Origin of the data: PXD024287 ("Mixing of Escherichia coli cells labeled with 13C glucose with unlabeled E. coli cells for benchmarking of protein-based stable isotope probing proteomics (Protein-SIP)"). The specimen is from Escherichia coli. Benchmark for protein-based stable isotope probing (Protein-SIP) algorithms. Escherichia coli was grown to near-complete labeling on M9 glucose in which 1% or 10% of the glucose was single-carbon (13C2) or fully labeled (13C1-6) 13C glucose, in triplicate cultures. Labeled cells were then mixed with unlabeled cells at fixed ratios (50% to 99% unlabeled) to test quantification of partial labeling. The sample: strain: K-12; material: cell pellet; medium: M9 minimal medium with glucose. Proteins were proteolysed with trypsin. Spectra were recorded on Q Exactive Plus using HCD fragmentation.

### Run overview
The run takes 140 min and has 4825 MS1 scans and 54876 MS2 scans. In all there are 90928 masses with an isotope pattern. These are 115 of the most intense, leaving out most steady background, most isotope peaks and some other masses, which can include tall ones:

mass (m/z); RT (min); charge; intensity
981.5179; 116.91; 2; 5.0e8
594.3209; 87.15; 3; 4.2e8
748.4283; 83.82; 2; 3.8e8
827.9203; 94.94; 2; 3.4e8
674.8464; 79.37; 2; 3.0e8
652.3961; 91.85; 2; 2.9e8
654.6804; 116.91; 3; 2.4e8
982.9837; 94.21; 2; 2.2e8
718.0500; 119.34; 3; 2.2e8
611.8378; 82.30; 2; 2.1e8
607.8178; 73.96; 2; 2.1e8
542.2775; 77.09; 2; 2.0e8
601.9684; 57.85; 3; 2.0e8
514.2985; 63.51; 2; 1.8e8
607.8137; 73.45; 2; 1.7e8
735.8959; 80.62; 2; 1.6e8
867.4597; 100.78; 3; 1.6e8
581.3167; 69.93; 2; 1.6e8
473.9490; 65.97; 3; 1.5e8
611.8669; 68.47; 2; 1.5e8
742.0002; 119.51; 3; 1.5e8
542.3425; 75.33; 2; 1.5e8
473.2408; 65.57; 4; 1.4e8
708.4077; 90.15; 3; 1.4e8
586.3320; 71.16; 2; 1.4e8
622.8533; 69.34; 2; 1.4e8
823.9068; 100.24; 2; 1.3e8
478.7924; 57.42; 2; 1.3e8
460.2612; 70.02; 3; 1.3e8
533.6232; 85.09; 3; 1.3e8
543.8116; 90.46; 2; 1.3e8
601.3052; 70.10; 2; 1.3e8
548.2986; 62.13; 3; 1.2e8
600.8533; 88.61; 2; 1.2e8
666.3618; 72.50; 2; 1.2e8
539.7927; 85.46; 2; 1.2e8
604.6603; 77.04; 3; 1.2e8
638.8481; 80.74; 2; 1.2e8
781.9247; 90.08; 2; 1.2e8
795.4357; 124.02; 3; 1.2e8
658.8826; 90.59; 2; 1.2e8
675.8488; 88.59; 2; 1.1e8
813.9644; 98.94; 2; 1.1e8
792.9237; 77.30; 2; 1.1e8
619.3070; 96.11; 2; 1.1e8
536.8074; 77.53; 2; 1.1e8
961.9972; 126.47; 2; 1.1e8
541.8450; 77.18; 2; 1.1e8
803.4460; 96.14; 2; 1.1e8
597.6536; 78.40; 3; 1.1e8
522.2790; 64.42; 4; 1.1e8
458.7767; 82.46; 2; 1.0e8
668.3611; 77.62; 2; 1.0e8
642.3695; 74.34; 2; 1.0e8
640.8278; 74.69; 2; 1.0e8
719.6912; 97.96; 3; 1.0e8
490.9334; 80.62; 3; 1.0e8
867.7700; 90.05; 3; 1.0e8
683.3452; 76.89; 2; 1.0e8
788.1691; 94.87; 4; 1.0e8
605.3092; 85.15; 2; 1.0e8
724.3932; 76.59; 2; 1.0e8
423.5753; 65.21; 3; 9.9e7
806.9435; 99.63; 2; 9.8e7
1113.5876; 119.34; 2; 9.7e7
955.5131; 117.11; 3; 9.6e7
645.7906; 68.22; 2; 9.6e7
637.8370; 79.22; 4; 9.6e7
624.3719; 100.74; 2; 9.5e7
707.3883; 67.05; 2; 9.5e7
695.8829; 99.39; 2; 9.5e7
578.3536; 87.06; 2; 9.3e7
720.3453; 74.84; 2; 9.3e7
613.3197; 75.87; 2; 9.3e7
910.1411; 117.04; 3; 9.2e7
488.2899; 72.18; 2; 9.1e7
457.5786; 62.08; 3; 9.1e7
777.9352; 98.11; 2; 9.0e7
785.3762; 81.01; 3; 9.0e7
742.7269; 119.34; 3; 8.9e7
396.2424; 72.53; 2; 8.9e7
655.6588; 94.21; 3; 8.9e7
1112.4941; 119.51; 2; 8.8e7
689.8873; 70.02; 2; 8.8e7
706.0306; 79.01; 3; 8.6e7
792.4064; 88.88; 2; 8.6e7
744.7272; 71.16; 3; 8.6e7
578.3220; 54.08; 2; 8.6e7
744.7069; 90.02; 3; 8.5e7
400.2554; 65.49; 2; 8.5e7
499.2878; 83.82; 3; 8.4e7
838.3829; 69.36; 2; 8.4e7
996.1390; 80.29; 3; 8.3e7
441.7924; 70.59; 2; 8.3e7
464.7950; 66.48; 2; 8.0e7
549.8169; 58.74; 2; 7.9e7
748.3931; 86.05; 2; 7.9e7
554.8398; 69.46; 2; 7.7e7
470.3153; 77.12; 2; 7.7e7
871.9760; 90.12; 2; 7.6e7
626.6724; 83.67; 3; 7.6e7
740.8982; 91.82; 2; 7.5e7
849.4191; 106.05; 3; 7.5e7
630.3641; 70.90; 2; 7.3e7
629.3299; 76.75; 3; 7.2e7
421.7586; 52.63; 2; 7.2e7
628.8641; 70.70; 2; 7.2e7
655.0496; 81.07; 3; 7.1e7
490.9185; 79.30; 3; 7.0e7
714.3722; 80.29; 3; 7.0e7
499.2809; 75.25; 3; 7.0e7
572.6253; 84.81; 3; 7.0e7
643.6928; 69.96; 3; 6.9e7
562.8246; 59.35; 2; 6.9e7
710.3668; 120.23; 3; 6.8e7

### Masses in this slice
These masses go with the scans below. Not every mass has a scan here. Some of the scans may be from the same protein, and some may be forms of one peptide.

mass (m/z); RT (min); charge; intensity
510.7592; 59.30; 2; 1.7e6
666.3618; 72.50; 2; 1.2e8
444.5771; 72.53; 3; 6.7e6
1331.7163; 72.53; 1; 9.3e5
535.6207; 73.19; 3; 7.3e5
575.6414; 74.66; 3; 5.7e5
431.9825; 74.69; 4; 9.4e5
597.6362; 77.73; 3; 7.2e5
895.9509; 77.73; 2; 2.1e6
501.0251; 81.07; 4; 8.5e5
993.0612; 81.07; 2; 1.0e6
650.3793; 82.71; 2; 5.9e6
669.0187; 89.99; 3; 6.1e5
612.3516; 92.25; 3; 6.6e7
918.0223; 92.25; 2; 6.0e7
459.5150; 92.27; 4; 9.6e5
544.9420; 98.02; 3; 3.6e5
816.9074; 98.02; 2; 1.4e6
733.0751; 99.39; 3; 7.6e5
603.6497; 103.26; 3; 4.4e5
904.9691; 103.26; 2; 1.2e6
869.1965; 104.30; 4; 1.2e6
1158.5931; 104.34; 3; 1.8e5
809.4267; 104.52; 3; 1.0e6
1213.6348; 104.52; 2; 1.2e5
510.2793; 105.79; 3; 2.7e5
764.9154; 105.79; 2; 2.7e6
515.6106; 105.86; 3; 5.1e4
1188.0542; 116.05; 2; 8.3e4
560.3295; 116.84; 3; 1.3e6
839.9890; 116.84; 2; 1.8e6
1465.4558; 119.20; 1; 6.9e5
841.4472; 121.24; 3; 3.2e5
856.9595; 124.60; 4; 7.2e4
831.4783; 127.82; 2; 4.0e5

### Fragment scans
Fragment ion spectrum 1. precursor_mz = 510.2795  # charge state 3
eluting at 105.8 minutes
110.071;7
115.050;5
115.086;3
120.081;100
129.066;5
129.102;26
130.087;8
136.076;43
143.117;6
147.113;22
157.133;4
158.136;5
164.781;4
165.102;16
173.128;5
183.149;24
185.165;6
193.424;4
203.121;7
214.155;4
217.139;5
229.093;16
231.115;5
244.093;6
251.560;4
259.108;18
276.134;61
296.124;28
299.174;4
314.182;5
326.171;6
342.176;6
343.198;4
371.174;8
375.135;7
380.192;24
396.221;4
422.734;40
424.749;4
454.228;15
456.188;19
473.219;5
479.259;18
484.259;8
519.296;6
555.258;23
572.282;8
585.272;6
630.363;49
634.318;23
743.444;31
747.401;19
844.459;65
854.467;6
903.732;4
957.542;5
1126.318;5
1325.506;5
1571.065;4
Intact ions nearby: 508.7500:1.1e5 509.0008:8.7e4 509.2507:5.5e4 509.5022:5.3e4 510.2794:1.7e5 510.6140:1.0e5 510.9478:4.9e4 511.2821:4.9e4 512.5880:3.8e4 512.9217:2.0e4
Assignments: b(2) at 115.050; y(1)-H2O at 129.102; y(1)-NH3 at 130.087; y(1) at 147.113; b(3) at 229.093; a(4) at 314.182; internal PLD at 326.171; b(4) at 342.176; internal DQM at 375.135; y(7)(2+) at 422.734; internal PLDQ at 454.228; b(5)-NH3 at 456.188; b(5) at 473.219; y(4) at 519.296; b(6)-NH3 at 555.258; b(6) at 572.282; internal PLDQM at 585.272; y(5) at 634.318; y(6) at 747.401; y(7) at 844.459; y(8) at 957.542
Best candidate: GGNLMVLPLDQMLK [very strong]
Protein: Protein HflK (hflK, P0ABC8)

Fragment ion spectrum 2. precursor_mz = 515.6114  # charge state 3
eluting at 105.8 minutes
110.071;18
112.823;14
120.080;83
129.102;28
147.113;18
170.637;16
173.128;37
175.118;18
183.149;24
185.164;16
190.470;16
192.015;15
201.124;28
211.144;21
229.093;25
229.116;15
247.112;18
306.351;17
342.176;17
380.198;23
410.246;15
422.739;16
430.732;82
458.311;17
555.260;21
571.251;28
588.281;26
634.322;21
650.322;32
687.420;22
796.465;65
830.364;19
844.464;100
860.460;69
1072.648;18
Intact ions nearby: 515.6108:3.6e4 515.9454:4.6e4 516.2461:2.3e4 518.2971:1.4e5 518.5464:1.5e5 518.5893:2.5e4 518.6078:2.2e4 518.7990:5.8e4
Against scan 1, the neutral mass is about 16.00 Da heavier. Shared peaks include that scan's b(3), b(4), y(1), y(5), y(7) and y(7)(2+). Shifted by that mass: that scan's b(6) to 588.281.
Assignments: y(1)-H2O at 129.102; y(1) at 147.113; b(3) at 229.093; b(4) at 342.176; y(7)(2+) at 422.739; b(6)-NH3 at 571.251; b(6) at 588.281; y(5) at 634.322; y(7) at 844.464
Best candidate: GGNLM(ox)VLPLDQMLK [weak] / GGNLMVLPLDQM(ox)LK [very weak]
Positional isomers that this scan does not fully resolve.
Protein: Protein HflK (hflK, P0ABC8)

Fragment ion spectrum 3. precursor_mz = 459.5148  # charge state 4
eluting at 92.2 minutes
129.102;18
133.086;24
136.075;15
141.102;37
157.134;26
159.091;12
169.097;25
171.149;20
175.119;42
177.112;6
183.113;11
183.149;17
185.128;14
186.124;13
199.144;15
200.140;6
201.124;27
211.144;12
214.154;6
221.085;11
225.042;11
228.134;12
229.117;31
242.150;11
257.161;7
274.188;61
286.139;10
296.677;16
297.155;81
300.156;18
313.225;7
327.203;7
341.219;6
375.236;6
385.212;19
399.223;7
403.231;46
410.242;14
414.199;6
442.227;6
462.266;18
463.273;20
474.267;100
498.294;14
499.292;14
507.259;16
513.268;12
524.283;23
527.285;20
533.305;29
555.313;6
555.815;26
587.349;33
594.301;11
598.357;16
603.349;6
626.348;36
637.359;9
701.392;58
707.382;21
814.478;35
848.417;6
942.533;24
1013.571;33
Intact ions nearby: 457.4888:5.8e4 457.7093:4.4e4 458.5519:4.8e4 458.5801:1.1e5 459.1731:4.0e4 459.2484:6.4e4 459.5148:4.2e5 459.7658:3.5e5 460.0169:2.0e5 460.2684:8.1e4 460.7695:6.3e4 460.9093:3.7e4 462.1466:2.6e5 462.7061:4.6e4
Assignments: internal PA-CO at 141.102; internal PA at 169.097; a(2) at 171.149; y(1) at 175.119; b(2) at 199.144; internal IN-CO at 200.140; internal DI-CO at 201.124; internal QI-CO at 214.154; internal IN at 228.134; internal DI at 229.117; internal QI at 242.150; y(2)-NH3 at 257.161; y(2) at 274.188; internal VAD at 286.139; internal PAQ at 297.155; internal INI at 341.219; b(4) at 385.212; y(7)-NH3(2+) at 399.223; y(3) at 403.231; internal PAQI at 410.242; y(4) at 474.267; b(5) at 498.294; internal PAQIN at 524.283; y(10)(2+) at 555.815; y(5) at 587.349; a(7) at 598.357; b(7) at 626.348; y(6) at 701.392; y(7) at 814.478; y(8) at 942.533; y(9) at 1013.571
Best candidate: VVADIAGVPAQINIAEVR [very strong]
Protein: Small ribosomal subunit protein uS3 (rpsC, P0A7V5)
Probably mixed in: AIDLIDEAASSIR, 3+, precursor 458.58. Ions: b(2) at 185.128; b(3) at 300.156; y(3) at 375.236; y(4) at 462.266; y(5) at 533.305

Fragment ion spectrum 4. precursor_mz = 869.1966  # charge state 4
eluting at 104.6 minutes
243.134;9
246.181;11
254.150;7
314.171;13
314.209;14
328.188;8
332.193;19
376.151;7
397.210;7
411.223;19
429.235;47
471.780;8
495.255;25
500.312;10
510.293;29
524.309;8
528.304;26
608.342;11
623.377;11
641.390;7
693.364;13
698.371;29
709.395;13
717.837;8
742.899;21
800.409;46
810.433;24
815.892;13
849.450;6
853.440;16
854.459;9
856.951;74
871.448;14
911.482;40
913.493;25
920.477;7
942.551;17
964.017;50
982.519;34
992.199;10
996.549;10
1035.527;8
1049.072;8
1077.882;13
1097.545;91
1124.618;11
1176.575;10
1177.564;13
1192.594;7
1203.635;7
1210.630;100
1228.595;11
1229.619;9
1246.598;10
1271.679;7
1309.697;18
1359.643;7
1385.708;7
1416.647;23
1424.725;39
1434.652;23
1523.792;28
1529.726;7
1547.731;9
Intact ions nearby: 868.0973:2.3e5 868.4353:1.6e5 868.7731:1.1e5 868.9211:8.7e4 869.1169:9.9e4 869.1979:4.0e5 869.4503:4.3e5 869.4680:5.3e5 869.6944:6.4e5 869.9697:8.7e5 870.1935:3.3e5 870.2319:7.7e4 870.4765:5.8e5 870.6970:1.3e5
Assignments: b(2) at 243.134; y(2) at 246.181; internal LDV at 328.188; internal PYD at 376.151; y(12)(2+) at 693.364; y(6) at 698.371; b(12)(2+) at 717.837; y(13)(2+) at 742.899; y(14)(2+) at 800.409; b(14)-H2O(2+) at 815.892; b(7)-H2O at 853.440; y(7) at 854.459; y(15)(2+) at 856.951; b(7) at 871.448; y(16)(2+) at 913.493; y(24)(3+) at 920.477; y(17)(2+) at 964.017; y(9) at 996.549; y(19)(2+) at 1049.072; y(28)(3+) at 1077.882; y(10) at 1124.618; b(10)-H2O at 1228.595; b(10) at 1246.598; y(11) at 1271.679; b(11)-H2O at 1359.643; y(12) at 1385.708; b(12)-H2O at 1416.647; b(12) at 1434.652; b(13)-H2O at 1529.726; b(13) at 1547.731
Best candidate: ELEETIRPYDMGITLLDVNFQAARPPEEVK [very strong]
Protein: Protein HflK (hflK, P0ABC8)
Probably mixed in: TIVDVLDATTTLYNAK, 2+, precursor 869.47. Ions: b(3) at 314.209; y(3) at 332.193; b(4) at 429.235; y(4) at 495.255; b(5) at 528.304; y(5) at 608.342; b(6) at 641.390; y(7) at 810.433; y(8) at 911.482; y(9) at 982.519; y(10) at 1097.545; y(11) at 1210.630; y(12) at 1309.697; y(13) at 1424.725; y(14) at 1523.792

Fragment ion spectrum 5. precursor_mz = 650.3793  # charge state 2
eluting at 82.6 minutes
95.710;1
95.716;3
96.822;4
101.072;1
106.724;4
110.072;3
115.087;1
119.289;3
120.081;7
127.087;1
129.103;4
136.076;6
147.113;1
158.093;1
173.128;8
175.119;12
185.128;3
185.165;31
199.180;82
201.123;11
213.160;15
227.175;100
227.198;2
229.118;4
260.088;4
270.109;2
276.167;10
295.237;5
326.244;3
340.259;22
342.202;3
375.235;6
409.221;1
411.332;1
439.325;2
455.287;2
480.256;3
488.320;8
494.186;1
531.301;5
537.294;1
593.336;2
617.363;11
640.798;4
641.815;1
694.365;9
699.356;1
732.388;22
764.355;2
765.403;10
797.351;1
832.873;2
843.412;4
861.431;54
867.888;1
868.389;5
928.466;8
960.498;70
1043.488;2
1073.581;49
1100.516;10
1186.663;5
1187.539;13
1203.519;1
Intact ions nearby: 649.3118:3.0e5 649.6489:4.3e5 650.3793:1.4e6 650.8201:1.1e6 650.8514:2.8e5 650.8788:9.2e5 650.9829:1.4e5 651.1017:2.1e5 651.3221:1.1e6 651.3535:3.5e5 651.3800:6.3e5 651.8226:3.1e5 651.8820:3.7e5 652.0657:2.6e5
Assignments: none
Best candidate: no reliable match

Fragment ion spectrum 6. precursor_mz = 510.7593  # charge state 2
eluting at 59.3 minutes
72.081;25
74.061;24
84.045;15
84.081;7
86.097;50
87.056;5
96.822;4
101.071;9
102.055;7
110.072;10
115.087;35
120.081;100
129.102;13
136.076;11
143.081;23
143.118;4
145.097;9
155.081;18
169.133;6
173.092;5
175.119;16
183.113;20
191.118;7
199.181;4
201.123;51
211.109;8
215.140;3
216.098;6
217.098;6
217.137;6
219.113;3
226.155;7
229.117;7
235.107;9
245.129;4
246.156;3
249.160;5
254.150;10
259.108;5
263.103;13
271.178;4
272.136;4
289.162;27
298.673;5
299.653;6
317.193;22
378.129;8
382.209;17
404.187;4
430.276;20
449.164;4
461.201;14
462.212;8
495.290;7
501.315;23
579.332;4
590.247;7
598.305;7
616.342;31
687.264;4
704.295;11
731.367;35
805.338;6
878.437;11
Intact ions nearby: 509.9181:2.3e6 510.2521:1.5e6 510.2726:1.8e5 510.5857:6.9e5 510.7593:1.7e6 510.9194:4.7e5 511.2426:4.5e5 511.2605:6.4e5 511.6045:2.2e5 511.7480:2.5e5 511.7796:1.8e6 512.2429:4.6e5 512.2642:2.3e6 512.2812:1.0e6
Assignments: L/I immonium at 86.097; a(2) at 115.087; F immonium at 120.081; b(2) at 143.081; y(1) at 175.119; internal AF-CO at 191.118; internal AF at 219.113; internal FD-CO at 235.107; y(2) at 246.156; internal FD at 263.103; y(3) at 317.193; internal FDD at 378.129; y(4) at 430.276; internal AFDD at 449.164; y(5) at 501.315; y(6) at 616.342; y(7) at 731.367; y(8) at 878.437
Best candidate: AAFDDAIAAR [very strong]
Protein: Protein HflK (hflK, P0ABC8)

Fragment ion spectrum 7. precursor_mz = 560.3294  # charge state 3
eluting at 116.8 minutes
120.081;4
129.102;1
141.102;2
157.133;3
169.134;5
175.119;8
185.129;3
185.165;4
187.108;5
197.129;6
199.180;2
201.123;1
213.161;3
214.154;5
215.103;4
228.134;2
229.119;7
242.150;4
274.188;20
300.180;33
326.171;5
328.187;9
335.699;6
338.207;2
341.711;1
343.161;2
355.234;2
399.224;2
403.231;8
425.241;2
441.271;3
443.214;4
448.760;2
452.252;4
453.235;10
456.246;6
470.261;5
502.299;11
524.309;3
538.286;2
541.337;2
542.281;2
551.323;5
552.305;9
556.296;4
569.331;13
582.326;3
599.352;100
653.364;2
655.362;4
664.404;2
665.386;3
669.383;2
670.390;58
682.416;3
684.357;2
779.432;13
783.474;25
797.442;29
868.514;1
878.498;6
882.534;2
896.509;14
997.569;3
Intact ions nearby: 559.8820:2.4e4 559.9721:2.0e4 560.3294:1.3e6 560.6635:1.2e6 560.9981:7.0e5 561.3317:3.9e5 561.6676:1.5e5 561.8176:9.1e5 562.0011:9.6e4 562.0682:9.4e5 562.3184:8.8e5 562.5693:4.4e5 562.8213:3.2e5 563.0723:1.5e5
Assignments: internal IA-CO at 157.133; internal PV-CO at 169.134; y(1) at 175.119; internal IA at 185.129; internal VL-CO at 185.165; internal DV-CO at 187.108; internal PV at 197.129; internal LD-CO at 201.123; internal VL at 213.161; a(2) at 214.154; internal DV at 215.103; internal LD at 229.119; b(2) at 242.150; y(2) at 274.188; y(5)(2+) at 300.180; internal PVE at 326.171; internal LDV at 328.187; y(6)(2+) at 335.699; b(3)-NH3 at 338.207; b(3) at 355.234; internal DVIA at 399.224; y(3) at 403.231; internal PVEV at 425.241; internal ILDV at 441.271; internal DVLD at 443.214; b(4)-H2O at 452.252; b(4)-NH3 at 453.235; b(4) at 470.261; y(4) at 502.299; a(5) at 541.337; b(5)-H2O at 551.323; b(5)-NH3 at 552.305; b(5) at 569.331; y(5)-NH3 at 582.326; y(5) at 599.352; y(6)-NH3 at 653.364; b(6)-H2O at 664.404; b(6)-NH3 at 665.386; y(6) at 670.390; b(6) at 682.416; b(7)-H2O at 779.432; y(7) at 783.474; b(7) at 797.442; a(8) at 868.514; b(8)-H2O at 878.498; y(8) at 882.534; b(8) at 896.509; y(9) at 997.569
Best candidate: QILDVLDVIAPVEVR [very strong]
Protein: Uncharacterized protein YecJ (yecJ, P0AD10)

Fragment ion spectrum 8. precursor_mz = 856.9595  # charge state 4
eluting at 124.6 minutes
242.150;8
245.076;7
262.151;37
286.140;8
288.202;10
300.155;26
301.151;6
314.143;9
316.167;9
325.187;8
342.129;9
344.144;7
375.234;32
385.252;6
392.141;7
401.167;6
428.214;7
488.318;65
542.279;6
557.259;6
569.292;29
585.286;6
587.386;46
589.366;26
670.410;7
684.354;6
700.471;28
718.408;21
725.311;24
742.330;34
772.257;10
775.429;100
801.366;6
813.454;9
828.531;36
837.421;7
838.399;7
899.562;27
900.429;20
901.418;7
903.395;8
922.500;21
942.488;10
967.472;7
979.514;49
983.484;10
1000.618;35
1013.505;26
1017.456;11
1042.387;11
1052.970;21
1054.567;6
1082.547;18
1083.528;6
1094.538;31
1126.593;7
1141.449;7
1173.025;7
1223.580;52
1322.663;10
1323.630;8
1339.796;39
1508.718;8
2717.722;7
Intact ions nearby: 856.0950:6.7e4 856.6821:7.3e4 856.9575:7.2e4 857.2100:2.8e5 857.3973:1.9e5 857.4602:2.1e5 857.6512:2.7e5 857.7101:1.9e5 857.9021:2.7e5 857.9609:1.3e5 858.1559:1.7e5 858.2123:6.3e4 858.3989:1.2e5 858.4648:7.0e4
Assignments: y(2) at 288.202; internal ALD at 300.155; internal TAQ at 301.151; b(3) at 316.167; internal PQV at 325.187; internal DEP at 342.129; internal FDE at 392.141; y(4) at 488.318; internal PTAALD at 569.292; y(5) at 587.386; y(12)(2+) at 670.410; y(6) at 700.471; b(7) at 801.366; y(7) at 828.531; y(8) at 899.562; b(8) at 900.429; y(9) at 1000.618; b(9) at 1013.505; b(10) at 1126.593; y(12) at 1339.796
Best candidate: ALMMEPQVLLFDEPTAALDPEITAQIVSIIR [strong]
Protein: Arginine transport ATP-binding protein ArtP (artP, P0AAF8)

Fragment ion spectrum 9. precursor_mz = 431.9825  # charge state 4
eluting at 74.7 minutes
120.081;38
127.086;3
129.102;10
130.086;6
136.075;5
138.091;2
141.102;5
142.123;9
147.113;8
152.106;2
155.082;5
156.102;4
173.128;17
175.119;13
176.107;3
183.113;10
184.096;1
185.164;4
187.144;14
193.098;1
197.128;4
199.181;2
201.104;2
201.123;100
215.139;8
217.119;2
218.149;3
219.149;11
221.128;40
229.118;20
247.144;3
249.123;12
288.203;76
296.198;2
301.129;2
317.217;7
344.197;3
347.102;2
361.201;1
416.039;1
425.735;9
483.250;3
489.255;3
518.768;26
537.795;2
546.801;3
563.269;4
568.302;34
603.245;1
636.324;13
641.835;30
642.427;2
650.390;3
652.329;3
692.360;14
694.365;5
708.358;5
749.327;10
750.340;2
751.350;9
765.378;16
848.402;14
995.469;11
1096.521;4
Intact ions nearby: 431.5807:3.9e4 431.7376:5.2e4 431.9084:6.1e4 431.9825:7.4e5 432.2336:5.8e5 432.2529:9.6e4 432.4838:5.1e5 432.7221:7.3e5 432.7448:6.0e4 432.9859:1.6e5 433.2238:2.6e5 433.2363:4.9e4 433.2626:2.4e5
Assignments: F immonium at 120.081; internal PG-CO at 127.086; internal PG at 155.082; y(1) at 175.119; internal IT-CO at 187.144; internal IT-H2O at 197.128; a(2) at 201.123; internal IT at 215.139; internal FV-CO at 219.149; internal TF-CO at 221.128; b(2) at 229.118; internal FV at 247.144; internal TF at 249.123; y(2) at 288.203; y(7)(2+) at 425.735; y(8)(2+) at 483.250; y(9)(2+) at 518.768; y(10)(2+) at 568.302; y(11)(2+) at 641.835; y(12)(2+) at 692.360; y(6) at 694.365
Best candidate: DLITFVADRPGHDLR [very strong]
Protein: dTDP-glucose 4,6-dehydratase 2 (rffG, P27830)

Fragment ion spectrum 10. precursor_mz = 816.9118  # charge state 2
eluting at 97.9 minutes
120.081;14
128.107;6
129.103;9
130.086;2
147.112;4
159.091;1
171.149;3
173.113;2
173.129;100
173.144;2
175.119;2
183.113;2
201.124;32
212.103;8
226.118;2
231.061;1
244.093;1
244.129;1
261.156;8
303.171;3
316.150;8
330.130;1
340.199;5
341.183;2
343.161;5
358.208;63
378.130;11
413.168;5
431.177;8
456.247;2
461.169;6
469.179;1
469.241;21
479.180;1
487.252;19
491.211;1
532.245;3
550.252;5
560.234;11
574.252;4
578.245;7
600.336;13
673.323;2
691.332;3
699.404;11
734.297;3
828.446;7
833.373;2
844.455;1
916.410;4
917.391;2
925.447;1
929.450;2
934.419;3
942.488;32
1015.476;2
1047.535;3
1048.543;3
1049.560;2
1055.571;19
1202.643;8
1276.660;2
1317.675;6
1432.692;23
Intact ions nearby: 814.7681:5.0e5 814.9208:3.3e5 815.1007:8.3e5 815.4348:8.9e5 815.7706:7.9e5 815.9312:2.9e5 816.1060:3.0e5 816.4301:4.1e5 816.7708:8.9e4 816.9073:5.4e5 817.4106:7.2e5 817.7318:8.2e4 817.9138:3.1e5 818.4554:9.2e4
Assignments: F immonium at 120.081; y(1)-H2O at 129.103; y(1)-NH3 at 130.086; y(1) at 147.112; a(2) at 173.129; b(2)-H2O at 183.113; b(2) at 201.124; internal PN at 212.103; internal DD at 231.061; internal NE at 244.093; y(2)-NH3 at 244.129; y(2) at 261.156; b(3) at 316.150; internal VDD at 330.130; y(3)-H2O at 340.199; y(3)-NH3 at 341.183; internal NEV at 343.161; y(3) at 358.208; internal DDF at 378.130; b(4)-H2O at 413.168; b(4) at 431.177; internal INEV at 456.247; y(4)-H2O at 469.241; y(4) at 487.252; internal DDFI at 491.211; a(5) at 550.252; b(5)-H2O at 560.234; b(5) at 578.245; y(5) at 600.336; b(6)-H2O at 673.323; b(6) at 691.332; y(6) at 699.404; y(7) at 828.446; b(8)-H2O at 916.410; b(8)-NH3 at 917.391; b(8) at 934.419; y(8) at 942.488; b(9)-H2O at 1015.476; y(9) at 1055.571; y(10) at 1202.643; y(11) at 1317.675; y(12) at 1432.692
Best candidate: TVDDFINEVIEPNK [very strong]
Protein: Uncharacterized protein YggL (yggL, P38521)

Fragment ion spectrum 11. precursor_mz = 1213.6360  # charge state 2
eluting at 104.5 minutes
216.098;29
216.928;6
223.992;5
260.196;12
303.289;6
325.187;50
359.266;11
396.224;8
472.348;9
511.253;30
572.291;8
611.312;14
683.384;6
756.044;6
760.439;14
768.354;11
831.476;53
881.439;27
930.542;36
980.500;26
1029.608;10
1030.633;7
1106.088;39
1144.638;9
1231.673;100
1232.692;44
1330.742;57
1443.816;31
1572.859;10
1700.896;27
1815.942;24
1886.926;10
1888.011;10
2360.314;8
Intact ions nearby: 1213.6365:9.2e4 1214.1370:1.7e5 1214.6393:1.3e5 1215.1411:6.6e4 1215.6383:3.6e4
Assignments: b(2) at 216.098; y(2) at 260.196; internal PLN at 325.187; y(3) at 359.266; internal PLNA at 396.224; y(4) at 472.348; internal PLNAD at 511.253; b(6) at 611.312; y(6) at 760.439; y(7) at 831.476; y(8) at 930.542; y(9) at 1029.608; y(20)(2+) at 1106.088; y(10) at 1144.638; y(11) at 1231.673; y(12) at 1330.742; y(13) at 1443.816; y(14) at 1572.859; y(16) at 1815.942
Best candidate: SQPLNADQELVSDVVAC(cam)QLVIK [very strong]
Protein: Uncharacterized protein YecJ (yecJ, P0AD10)

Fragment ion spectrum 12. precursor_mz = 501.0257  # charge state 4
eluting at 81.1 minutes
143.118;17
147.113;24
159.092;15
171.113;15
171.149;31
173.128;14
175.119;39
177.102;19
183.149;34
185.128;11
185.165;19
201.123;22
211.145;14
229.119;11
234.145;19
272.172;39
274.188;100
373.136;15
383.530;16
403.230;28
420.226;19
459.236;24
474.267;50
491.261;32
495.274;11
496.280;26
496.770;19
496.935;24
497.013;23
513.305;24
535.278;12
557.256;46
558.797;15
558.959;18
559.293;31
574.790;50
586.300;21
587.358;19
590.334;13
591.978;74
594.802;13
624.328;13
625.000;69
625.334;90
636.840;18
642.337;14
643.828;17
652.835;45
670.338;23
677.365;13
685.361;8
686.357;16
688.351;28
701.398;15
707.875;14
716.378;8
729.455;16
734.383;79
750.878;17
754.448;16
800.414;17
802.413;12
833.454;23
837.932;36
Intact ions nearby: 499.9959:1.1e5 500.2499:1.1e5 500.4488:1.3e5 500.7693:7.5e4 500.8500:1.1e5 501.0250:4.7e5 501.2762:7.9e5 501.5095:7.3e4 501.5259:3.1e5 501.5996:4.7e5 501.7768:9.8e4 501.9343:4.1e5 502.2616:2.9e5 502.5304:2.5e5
Assignments: none
Best candidate: none found

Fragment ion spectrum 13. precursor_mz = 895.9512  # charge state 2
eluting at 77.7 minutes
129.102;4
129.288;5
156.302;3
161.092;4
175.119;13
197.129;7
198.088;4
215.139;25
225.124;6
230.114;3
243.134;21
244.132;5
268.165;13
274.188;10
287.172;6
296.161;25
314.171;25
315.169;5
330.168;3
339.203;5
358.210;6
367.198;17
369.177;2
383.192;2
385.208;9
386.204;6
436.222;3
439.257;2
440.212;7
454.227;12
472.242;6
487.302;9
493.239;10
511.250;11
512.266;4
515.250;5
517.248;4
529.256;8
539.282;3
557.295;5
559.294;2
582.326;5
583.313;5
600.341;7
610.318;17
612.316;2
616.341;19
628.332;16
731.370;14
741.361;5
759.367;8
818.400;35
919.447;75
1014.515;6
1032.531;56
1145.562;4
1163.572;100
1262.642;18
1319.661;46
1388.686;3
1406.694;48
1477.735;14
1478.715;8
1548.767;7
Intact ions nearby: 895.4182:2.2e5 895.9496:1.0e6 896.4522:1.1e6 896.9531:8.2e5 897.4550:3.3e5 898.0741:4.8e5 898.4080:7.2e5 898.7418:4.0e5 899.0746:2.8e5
Assignments: y(1) at 175.119; a(2) at 215.139; b(2)-H2O at 225.124; internal AAS at 230.114; b(2) at 243.134; y(2) at 274.188; b(3)-H2O at 296.161; b(3) at 314.171; internal ASGV at 315.169; b(4)-H2O at 367.198; b(4) at 385.208; b(5)-H2O at 454.227; b(5) at 472.242; y(4) at 487.302; b(6)-H2O at 511.250; b(7)-H2O at 610.318; y(5) at 616.341; b(7) at 628.332; y(6) at 731.370; b(8)-H2O at 741.361; b(8) at 759.367; y(7) at 818.400; y(8) at 919.447; y(9)-H2O at 1014.515; y(9) at 1032.531; y(10)-H2O at 1145.562; y(10) at 1163.572; y(11) at 1262.642; y(12) at 1319.661; y(13)-H2O at 1388.686; y(13) at 1406.694; y(14) at 1477.735; y(15) at 1548.767
Best candidate: ELAASGVMLTSDENVVR [very strong]
Protein: Protein HflK (hflK, P0ABC8)

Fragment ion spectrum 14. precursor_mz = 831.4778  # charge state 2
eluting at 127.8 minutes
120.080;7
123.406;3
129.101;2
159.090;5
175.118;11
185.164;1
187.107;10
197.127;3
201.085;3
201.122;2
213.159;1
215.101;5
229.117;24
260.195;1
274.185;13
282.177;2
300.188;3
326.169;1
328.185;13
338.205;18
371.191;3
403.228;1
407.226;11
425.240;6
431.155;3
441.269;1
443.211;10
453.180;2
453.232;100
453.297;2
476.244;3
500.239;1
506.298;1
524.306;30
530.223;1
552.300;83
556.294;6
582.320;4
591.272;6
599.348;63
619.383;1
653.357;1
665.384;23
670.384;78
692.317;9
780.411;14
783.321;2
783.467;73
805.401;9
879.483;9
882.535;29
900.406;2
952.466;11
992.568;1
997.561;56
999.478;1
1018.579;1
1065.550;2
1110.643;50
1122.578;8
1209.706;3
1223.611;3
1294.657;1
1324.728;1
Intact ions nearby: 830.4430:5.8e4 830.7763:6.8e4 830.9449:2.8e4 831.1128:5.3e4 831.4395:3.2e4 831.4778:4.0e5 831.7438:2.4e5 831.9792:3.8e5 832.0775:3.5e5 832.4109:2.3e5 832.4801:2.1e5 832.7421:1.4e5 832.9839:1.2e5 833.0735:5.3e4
Relative to scan 7, the neutral mass is about 17.03 Da lighter. Recurring here: scan 7's y(1), y(2), y(3), y(5), y(6), y(7), y(8) and y(9). Moved by the same mass: scan 7's b(3) to 338.205, b(4) to 453.232, b(5) to 552.300, b(6) to 665.384, b(7) to 780.411.
Assignments: y(1) at 175.118; internal VL-CO at 185.164; internal DV-CO at 187.107; a(2) at 197.127; internal LD-CO at 201.122; internal VL at 213.159; internal DV at 215.101; internal LD at 229.117; y(2) at 274.185; internal PVE at 326.169; internal LDV at 328.185; b(3) at 338.205; y(3) at 403.228; a(4) at 425.240; internal ILDV at 441.269; internal DVLD at 443.211; b(4) at 453.232; a(5) at 524.306; b(5) at 552.300; y(5)-NH3 at 582.320; y(5) at 599.348; y(6)-NH3 at 653.357; b(6) at 665.384; y(6) at 670.384; b(7) at 780.411; y(7) at 783.467; b(8) at 879.483; y(8) at 882.535; b(9) at 992.568; y(9) at 997.561; y(10) at 1110.643; y(11) at 1209.706; y(12) at 1324.728
Best candidate: (pyro)-QILDVLDVIAPVEVR [very strong]
Protein: Uncharacterized protein YecJ (yecJ, P0AD10)
Probably mixed in: WDEVGVDVVAEATGLFLTDETAR, 3+, precursor 831.74. Ions: b(3) at 431.155; y(4) at 476.244; b(4) at 530.223; y(5) at 591.272; y(6) at 692.317; y(7) at 805.401; b(8) at 900.406; y(8) at 952.466; b(9) at 999.478; y(9) at 1065.550; y(10) at 1122.578; y(11) at 1223.611; y(12) at 1294.657

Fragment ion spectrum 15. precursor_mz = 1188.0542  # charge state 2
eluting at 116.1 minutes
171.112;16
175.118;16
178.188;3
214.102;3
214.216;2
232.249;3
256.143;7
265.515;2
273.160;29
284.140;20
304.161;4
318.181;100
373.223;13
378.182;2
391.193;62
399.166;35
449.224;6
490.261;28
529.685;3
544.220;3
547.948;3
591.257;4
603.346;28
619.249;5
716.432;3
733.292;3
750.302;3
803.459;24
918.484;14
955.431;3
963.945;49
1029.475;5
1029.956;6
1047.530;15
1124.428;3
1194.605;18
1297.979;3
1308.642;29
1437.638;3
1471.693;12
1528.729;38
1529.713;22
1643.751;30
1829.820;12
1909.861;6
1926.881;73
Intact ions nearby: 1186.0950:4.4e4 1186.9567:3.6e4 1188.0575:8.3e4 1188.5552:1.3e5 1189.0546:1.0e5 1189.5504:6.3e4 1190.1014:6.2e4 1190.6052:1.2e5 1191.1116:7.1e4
Assignments: none
Best candidate: unknown

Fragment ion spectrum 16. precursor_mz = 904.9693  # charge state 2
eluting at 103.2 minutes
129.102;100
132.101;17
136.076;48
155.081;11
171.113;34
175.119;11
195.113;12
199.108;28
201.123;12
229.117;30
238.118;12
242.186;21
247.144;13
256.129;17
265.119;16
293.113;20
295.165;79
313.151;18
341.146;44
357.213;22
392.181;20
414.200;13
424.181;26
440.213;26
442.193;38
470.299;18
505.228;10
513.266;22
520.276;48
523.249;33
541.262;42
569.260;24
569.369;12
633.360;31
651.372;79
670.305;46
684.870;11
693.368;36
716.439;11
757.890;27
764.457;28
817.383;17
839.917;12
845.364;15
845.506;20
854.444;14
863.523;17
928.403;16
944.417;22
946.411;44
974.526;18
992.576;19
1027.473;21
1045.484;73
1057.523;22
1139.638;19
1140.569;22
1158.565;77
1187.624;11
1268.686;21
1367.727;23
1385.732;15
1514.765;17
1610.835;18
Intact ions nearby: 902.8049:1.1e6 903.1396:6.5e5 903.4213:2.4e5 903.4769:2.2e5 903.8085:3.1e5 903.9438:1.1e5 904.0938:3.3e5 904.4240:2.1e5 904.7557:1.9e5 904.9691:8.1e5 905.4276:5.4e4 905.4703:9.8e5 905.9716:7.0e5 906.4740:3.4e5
Assignments: y(1) at 132.101; Y immonium at 136.076; internal PG at 155.081; a(2) at 171.113; b(2) at 199.108; internal EV-CO at 201.123; internal EV at 229.117; b(3)-H2O at 238.118; internal IK at 242.186; b(3) at 256.129; internal EY-CO at 265.119; internal EY at 293.113; y(2) at 295.165; b(4) at 313.151; internal PGGE at 341.146; internal KVE at 357.213; internal VEY at 392.181; a(5) at 414.200; b(5)-H2O at 424.181; internal PGGEV at 440.213; b(5) at 442.193; internal EVIK at 470.299; internal EVEF at 505.228; a(6) at 513.266; internal KVEY at 520.276; b(6)-H2O at 523.249; b(6) at 541.262; internal PGGEVE at 569.260; y(5)-H2O at 633.360; y(5) at 651.372; b(7) at 670.305; b(13)(2+) at 693.368; b(14)(2+) at 757.890; y(6) at 764.457; y(7)-H2O at 845.506; y(15)(2+) at 854.444; y(7) at 863.523; b(9)-H2O at 928.403; b(9) at 946.411; y(8) at 992.576; b(10)-H2O at 1027.473; b(10) at 1045.484; y(9) at 1139.638; b(11)-H2O at 1140.569; b(11) at 1158.565; y(10) at 1268.686; b(13) at 1385.732; b(14) at 1514.765; y(14) at 1610.835
Best candidate: TPGGEVEFEVIKVEYL [very strong]
Protein: Transcription elongation factor GreA (greA, P0A6W7)

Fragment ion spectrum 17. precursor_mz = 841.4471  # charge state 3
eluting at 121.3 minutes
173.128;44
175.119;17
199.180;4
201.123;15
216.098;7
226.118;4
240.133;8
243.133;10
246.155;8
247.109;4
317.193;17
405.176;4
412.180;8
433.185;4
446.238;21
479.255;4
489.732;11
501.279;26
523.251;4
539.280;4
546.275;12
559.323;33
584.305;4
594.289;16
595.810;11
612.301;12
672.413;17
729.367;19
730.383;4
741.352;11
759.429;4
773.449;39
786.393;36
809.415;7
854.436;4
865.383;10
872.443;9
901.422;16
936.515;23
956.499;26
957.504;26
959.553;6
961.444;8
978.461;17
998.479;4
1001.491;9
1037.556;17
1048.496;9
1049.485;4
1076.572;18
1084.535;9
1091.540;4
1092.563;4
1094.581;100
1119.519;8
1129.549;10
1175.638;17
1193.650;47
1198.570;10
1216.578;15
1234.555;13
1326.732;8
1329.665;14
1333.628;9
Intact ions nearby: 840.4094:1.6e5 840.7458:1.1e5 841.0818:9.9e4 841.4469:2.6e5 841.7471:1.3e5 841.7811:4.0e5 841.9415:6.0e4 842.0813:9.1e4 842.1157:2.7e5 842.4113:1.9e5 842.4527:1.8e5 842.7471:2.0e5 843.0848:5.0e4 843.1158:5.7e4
Assignments: a(2) at 173.128; y(1) at 175.119; b(2) at 201.123; internal TN at 216.098; internal GPA at 226.118; internal PAA at 240.133; internal IE at 243.133; y(2) at 246.155; y(3) at 317.193; y(4) at 446.238; b(6)-H2O at 523.251; y(10)-NH3(2+) at 539.280; y(5) at 559.323; a(7) at 584.305; b(7)-H2O at 594.289; b(7) at 612.301; y(6) at 672.413; b(8)-H2O at 741.352; y(7) at 773.449; b(9)-H2O at 854.436; b(9) at 872.443; y(8) at 936.515; b(10) at 1001.491; y(9) at 1037.556; y(10)-H2O at 1076.572; b(11)-H2O at 1084.535; y(10) at 1094.581; y(11)-H2O at 1175.638; y(11) at 1193.650; b(12)-H2O at 1198.570; b(12) at 1216.578; b(13) at 1329.665
Best candidate: SIDGPAAFIETNIVGTYTLLEAAR [strong]
Protein: dTDP-glucose 4,6-dehydratase 2 (rffG, P27830)

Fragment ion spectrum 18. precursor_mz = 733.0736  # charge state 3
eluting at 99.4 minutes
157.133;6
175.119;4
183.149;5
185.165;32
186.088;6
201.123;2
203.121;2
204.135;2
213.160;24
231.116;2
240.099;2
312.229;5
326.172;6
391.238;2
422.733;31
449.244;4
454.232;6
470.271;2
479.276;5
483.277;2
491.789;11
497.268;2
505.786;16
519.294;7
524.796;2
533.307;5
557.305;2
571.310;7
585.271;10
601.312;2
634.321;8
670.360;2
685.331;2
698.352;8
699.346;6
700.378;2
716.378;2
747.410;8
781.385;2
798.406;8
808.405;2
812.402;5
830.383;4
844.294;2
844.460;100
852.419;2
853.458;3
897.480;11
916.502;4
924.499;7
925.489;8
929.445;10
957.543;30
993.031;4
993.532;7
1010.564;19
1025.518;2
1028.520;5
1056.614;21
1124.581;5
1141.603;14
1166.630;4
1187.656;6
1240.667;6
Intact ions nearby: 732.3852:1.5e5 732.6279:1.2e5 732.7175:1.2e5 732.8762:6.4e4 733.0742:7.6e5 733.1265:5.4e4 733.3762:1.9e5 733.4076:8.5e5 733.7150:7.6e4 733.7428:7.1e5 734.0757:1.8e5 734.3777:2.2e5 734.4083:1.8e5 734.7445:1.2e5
Relative to scan 1, the neutral mass is about 668.38 Da heavier. Shared peaks include that scan's y(4), y(5), y(6), y(7), y(7)(2+) and y(8). Moved by the same mass: scan 1's b(3) to 897.480 (b(9) here), b(4) to 1010.564 (b(10) here), b(5) to 1141.603 (b(11) here), b(6) to 1240.667 (b(12) here).
Assignments: a(2) at 185.165; internal MV-CO at 203.121; b(2) at 213.160; internal MV at 231.116; b(3) at 312.229; internal PLD at 326.172; y(3) at 391.238; y(7)(2+) at 422.733; b(9)(2+) at 449.244; internal PLDQ at 454.232; y(8)-H2O(2+) at 470.271; y(8)(2+) at 479.276; b(10)-NH3(2+) at 497.268; b(10)(2+) at 505.786; y(4) at 519.294; b(11)(2+) at 571.310; internal PLDQM at 585.271; y(5) at 634.321; internal PLDQML at 698.352; y(6) at 747.410; y(7) at 844.460; b(9) at 897.480; y(8) at 957.543; y(18)(2+) at 993.031; b(10)-NH3 at 993.532; b(10) at 1010.564; y(9) at 1056.614; b(11)-NH3 at 1124.581; b(11) at 1141.603; y(10) at 1187.656; b(12) at 1240.667
Best candidate: VLVNDKGGNLMVLPLDQMLK [very strong]
Protein: Protein HflK (hflK, P0ABC8)

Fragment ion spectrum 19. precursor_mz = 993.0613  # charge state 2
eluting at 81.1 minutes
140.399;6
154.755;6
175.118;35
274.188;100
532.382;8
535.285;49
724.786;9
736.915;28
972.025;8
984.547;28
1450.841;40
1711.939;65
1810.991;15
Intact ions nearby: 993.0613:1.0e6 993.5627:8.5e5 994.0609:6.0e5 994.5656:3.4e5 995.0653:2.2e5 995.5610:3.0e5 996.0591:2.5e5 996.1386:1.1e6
Assignments: y(1) at 175.118; y(2) at 274.188; b(5) at 535.285; precursor-NH3(2+) at 984.547; y(14) at 1450.841; b(17) at 1711.939; b(18) at 1810.991
Best candidate: KVVADIAGVPAQINIAEVR plus a sodium ion in place of a proton (+21.982 Da), site not determined [weak]
Protein: Small ribosomal subunit protein uS3 (rpsC, P0A7V5), if the peptide is right

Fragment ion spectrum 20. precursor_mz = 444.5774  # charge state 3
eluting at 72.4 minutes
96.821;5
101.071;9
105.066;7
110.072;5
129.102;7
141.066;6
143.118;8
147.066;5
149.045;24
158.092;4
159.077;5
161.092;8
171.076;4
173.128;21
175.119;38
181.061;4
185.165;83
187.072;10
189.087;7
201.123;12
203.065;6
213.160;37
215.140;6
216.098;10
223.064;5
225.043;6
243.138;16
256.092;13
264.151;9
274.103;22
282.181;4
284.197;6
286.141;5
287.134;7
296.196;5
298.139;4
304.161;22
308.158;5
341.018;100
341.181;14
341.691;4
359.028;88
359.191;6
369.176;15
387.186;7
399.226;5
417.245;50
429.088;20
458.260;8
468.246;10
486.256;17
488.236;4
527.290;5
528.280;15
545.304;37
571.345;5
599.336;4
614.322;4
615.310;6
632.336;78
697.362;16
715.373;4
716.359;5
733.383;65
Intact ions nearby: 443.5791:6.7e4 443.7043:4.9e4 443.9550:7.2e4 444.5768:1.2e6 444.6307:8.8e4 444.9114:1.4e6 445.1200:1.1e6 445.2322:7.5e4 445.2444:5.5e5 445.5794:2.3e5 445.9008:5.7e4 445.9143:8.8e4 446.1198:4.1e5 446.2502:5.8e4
Assignments: Q immonium at 101.071; y(1)-NH3 at 158.092; internal AD-CO at 159.077; internal TS-CO at 161.092; internal TS-H2O at 171.076; internal SI-CO at 173.128; y(1) at 175.119; a(2) at 185.165; internal AD at 187.072; internal TS at 189.087; internal SI at 201.123; internal DS at 203.065; b(2) at 213.160; internal IT at 215.140; internal SQ at 216.098; internal ADS-H2O at 256.092; y(4)-H2O(2+) at 264.151; internal ADS at 274.103; b(3) at 284.197; internal VAD at 286.141; y(2)-NH3 at 287.134; y(2) at 304.161; y(5)-NH3(2+) at 308.158; internal ADSI at 387.186; b(4) at 399.226; y(3) at 417.245; a(5) at 458.260; b(5)-H2O at 468.246; b(5) at 486.256; y(4)-H2O at 527.290; y(4)-NH3 at 528.280; y(4) at 545.304; a(6) at 571.345; b(6) at 599.336; y(5)-H2O at 614.322; y(5)-NH3 at 615.310; y(5) at 632.336; y(6)-H2O at 715.373; y(6)-NH3 at 716.359; y(6) at 733.383
Best candidate: LVADSITSQLER [very strong]
Protein: Small ribosomal subunit protein uS3 (rpsC, P0A7V5)

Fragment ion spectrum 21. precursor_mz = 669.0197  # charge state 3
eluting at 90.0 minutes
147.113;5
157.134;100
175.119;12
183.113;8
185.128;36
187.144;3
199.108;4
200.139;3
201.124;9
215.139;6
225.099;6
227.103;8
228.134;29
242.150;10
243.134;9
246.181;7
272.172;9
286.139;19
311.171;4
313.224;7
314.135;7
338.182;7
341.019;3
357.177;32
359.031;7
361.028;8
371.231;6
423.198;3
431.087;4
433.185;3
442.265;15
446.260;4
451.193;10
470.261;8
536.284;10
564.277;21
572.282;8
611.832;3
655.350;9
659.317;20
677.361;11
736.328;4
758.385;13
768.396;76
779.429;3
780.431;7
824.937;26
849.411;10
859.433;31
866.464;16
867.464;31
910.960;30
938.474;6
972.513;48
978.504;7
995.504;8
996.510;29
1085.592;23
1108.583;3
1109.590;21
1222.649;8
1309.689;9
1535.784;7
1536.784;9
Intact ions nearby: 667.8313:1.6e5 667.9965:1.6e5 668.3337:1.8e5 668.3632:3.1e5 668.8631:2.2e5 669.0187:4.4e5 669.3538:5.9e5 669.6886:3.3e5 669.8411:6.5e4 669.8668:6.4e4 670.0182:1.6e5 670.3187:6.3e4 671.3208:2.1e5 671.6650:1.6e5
Assignments: a(2) at 157.134; y(1) at 175.119; internal TV-H2O at 183.113; b(2) at 185.128; internal LT-CO at 187.144; internal PE-CO at 199.108; internal TV at 201.124; internal LT at 215.139; internal SH at 225.099; internal PE at 227.103; b(3) at 242.150; internal LGD at 286.139; internal PES at 314.135; y(2) at 338.182; b(4) at 357.177; a(5) at 442.265; internal PESH at 451.193; b(5) at 470.261; internal PESHI at 564.277; y(4) at 572.282; y(10)(2+) at 611.832; y(11)(2+) at 655.350; y(5) at 659.317; internal PESHIL at 677.361; y(6) at 758.385; y(13)(2+) at 768.396; y(14)(2+) at 824.937; y(7) at 859.433; y(16)(2+) at 910.960; y(8) at 972.513; y(9) at 1085.592; y(10) at 1222.649; y(11) at 1309.689; y(13) at 1535.784; y(13) isotope at 1536.784
Best candidate: ALGDIPESHILTVSSFYR [very strong]
Protein: 2-amino-4-hydroxy-6-hydroxymethyldihydropteridine pyrophosphokinase (folK, P26281)
Probably mixed in: AGVLESSFVAEVK, 2+, precursor 668.36. Ions: y(1) at 147.113; b(3) at 228.134; y(2) at 246.181; y(4) at 446.260; y(7) at 779.429; y(8) at 866.464; y(9) at 995.504; y(10) at 1108.583

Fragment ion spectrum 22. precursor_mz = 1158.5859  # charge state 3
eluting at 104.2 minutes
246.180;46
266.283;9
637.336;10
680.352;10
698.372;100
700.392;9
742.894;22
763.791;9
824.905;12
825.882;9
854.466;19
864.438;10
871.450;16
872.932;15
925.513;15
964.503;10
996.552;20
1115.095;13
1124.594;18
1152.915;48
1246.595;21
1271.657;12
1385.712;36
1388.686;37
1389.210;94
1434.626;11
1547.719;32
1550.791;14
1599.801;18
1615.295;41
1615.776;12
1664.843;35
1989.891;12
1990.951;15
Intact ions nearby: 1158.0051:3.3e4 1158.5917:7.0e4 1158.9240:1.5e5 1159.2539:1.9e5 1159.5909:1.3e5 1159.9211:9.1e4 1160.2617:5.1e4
The same neutral mass as scan 4, at another charge and at about the same time. Recurring here: that scan's y(2), y(6), y(7), y(9), y(10), y(11), y(12) and y(13)(2+).
Assignments: y(2) at 246.180; y(6)-H2O at 680.352; y(6) at 698.372; y(13)(2+) at 742.894; b(14)(2+) at 824.905; y(7) at 854.466; b(7) at 871.450; b(15)-NH3(2+) at 872.932; y(8) at 925.513; y(9) at 996.552; y(10) at 1124.594; precursor-NH3(3+) at 1152.915; b(10) at 1246.595; y(11) at 1271.657; y(12) at 1385.712; b(24)(2+) at 1388.686; b(13) at 1547.719; y(14) at 1599.801
Best candidate: ELEETIRPYDMGITLLDVNFQAARPPEEVK [strong]
Protein: Protein HflK (hflK, P0ABC8)

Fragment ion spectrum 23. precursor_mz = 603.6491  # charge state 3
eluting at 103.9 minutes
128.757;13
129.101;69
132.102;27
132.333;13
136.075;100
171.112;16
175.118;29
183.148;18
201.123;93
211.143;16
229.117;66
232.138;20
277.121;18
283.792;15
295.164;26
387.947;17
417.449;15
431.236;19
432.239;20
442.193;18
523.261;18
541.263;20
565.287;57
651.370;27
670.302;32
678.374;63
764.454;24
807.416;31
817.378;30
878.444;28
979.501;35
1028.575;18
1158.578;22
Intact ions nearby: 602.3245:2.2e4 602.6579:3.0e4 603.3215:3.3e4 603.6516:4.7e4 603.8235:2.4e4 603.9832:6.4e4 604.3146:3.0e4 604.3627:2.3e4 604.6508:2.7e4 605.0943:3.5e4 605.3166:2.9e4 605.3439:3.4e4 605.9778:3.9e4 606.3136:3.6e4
Same neutral mass as scan 16, in a different charge state. Shared peaks include that scan's b(5), b(6), b(7), b(11), y(1), y(2), y(5) and y(6).
Assignments: y(1) at 132.102; Y immonium at 136.075; a(2) at 171.112; y(2) at 295.164; b(5) at 442.193; b(6) at 541.263; y(5) at 651.370; b(7) at 670.302; y(6) at 764.454; b(8) at 817.378; b(11) at 1158.578
Best candidate: TPGGEVEFEVIKVEYL [very strong]
Protein: Transcription elongation factor GreA (greA, P0A6W7)

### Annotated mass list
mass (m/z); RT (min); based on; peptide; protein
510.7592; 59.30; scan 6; AAFDDAIAAR; hflK
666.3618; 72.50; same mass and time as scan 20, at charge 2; LVADSITSQLER; rpsC
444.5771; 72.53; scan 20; LVADSITSQLER; rpsC
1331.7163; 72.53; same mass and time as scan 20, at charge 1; LVADSITSQLER; rpsC
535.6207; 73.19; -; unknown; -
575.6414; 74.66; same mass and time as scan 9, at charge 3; DLITFVADRPGHDLR; rffG
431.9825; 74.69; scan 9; DLITFVADRPGHDLR; rffG
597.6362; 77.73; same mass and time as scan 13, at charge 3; ELAASGVMLTSDENVVR; hflK
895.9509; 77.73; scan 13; ELAASGVMLTSDENVVR; hflK
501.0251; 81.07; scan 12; unknown; -
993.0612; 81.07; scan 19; KVVADIAGVPAQINIAEVR with a sodium ion in place of a proton (+21.982 Da) (unlocalised) (only a guess); rpsC, if the peptide is right
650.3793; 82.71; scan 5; unknown; -
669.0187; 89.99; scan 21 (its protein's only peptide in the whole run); ALGDIPESHILTVSSFYR; folK (rests on one peptide)
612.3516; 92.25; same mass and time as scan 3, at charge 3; VVADIAGVPAQINIAEVR; rpsC
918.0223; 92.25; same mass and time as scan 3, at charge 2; VVADIAGVPAQINIAEVR; rpsC
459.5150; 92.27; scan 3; VVADIAGVPAQINIAEVR; rpsC
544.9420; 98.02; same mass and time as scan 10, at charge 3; TVDDFINEVIEPNK; yggL
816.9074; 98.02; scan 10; TVDDFINEVIEPNK; yggL
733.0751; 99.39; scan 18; VLVNDKGGNLMVLPLDQMLK; hflK
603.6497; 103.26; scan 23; TPGGEVEFEVIKVEYL; greA
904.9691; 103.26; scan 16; TPGGEVEFEVIKVEYL; greA
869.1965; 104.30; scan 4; ELEETIRPYDMGITLLDVNFQAARPPEEVK; hflK
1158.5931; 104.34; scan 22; ELEETIRPYDMGITLLDVNFQAARPPEEVK; hflK
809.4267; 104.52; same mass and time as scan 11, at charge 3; SQPLNADQELVSDVVAC(cam)QLVIK; yecJ
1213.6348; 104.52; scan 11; SQPLNADQELVSDVVAC(cam)QLVIK; yecJ
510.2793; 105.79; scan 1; GGNLMVLPLDQMLK; hflK
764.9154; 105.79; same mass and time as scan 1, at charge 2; GGNLMVLPLDQMLK; hflK
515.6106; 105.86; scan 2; GGNLM(ox)VLPLDQMLK (site uncertain); hflK
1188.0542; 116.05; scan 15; unknown; -
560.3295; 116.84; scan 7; QILDVLDVIAPVEVR; yecJ
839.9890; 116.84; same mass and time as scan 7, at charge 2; QILDVLDVIAPVEVR; yecJ
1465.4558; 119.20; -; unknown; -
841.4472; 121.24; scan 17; SIDGPAAFIETNIVGTYTLLEAAR; rffG
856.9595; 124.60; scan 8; ALMMEPQVLLFDEPTAALDPEITAQIVSIIR; artP
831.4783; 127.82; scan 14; (pyro)-QILDVLDVIAPVEVR; yecJ

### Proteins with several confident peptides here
- Scans 1, 2, 4, 6, 13, 18 and 22: 5 peptides of Protein HflK (hflK, P0ABC8). These scans cover residues 142-158, 219-258 and 341-360 of its 419 residues.
- Scans 3 and 20: 2 peptides of Small ribosomal subunit protein uS3 (rpsC, P0A7V5). These scans cover residues 90-107 and 115-126 of its 233 residues. Scan 19 may belong here too.
- Scans 7, 11 and 14: 2 peptides of Uncharacterized protein YecJ (yecJ, P0AD10). These scans cover residues 2-38 of its 83 residues.
- Scans 9 and 17: 2 peptides of dTDP-glucose 4,6-dehydratase 2 (rffG, P27830). These scans cover residues 90-113 and 286-300 of its 355 residues.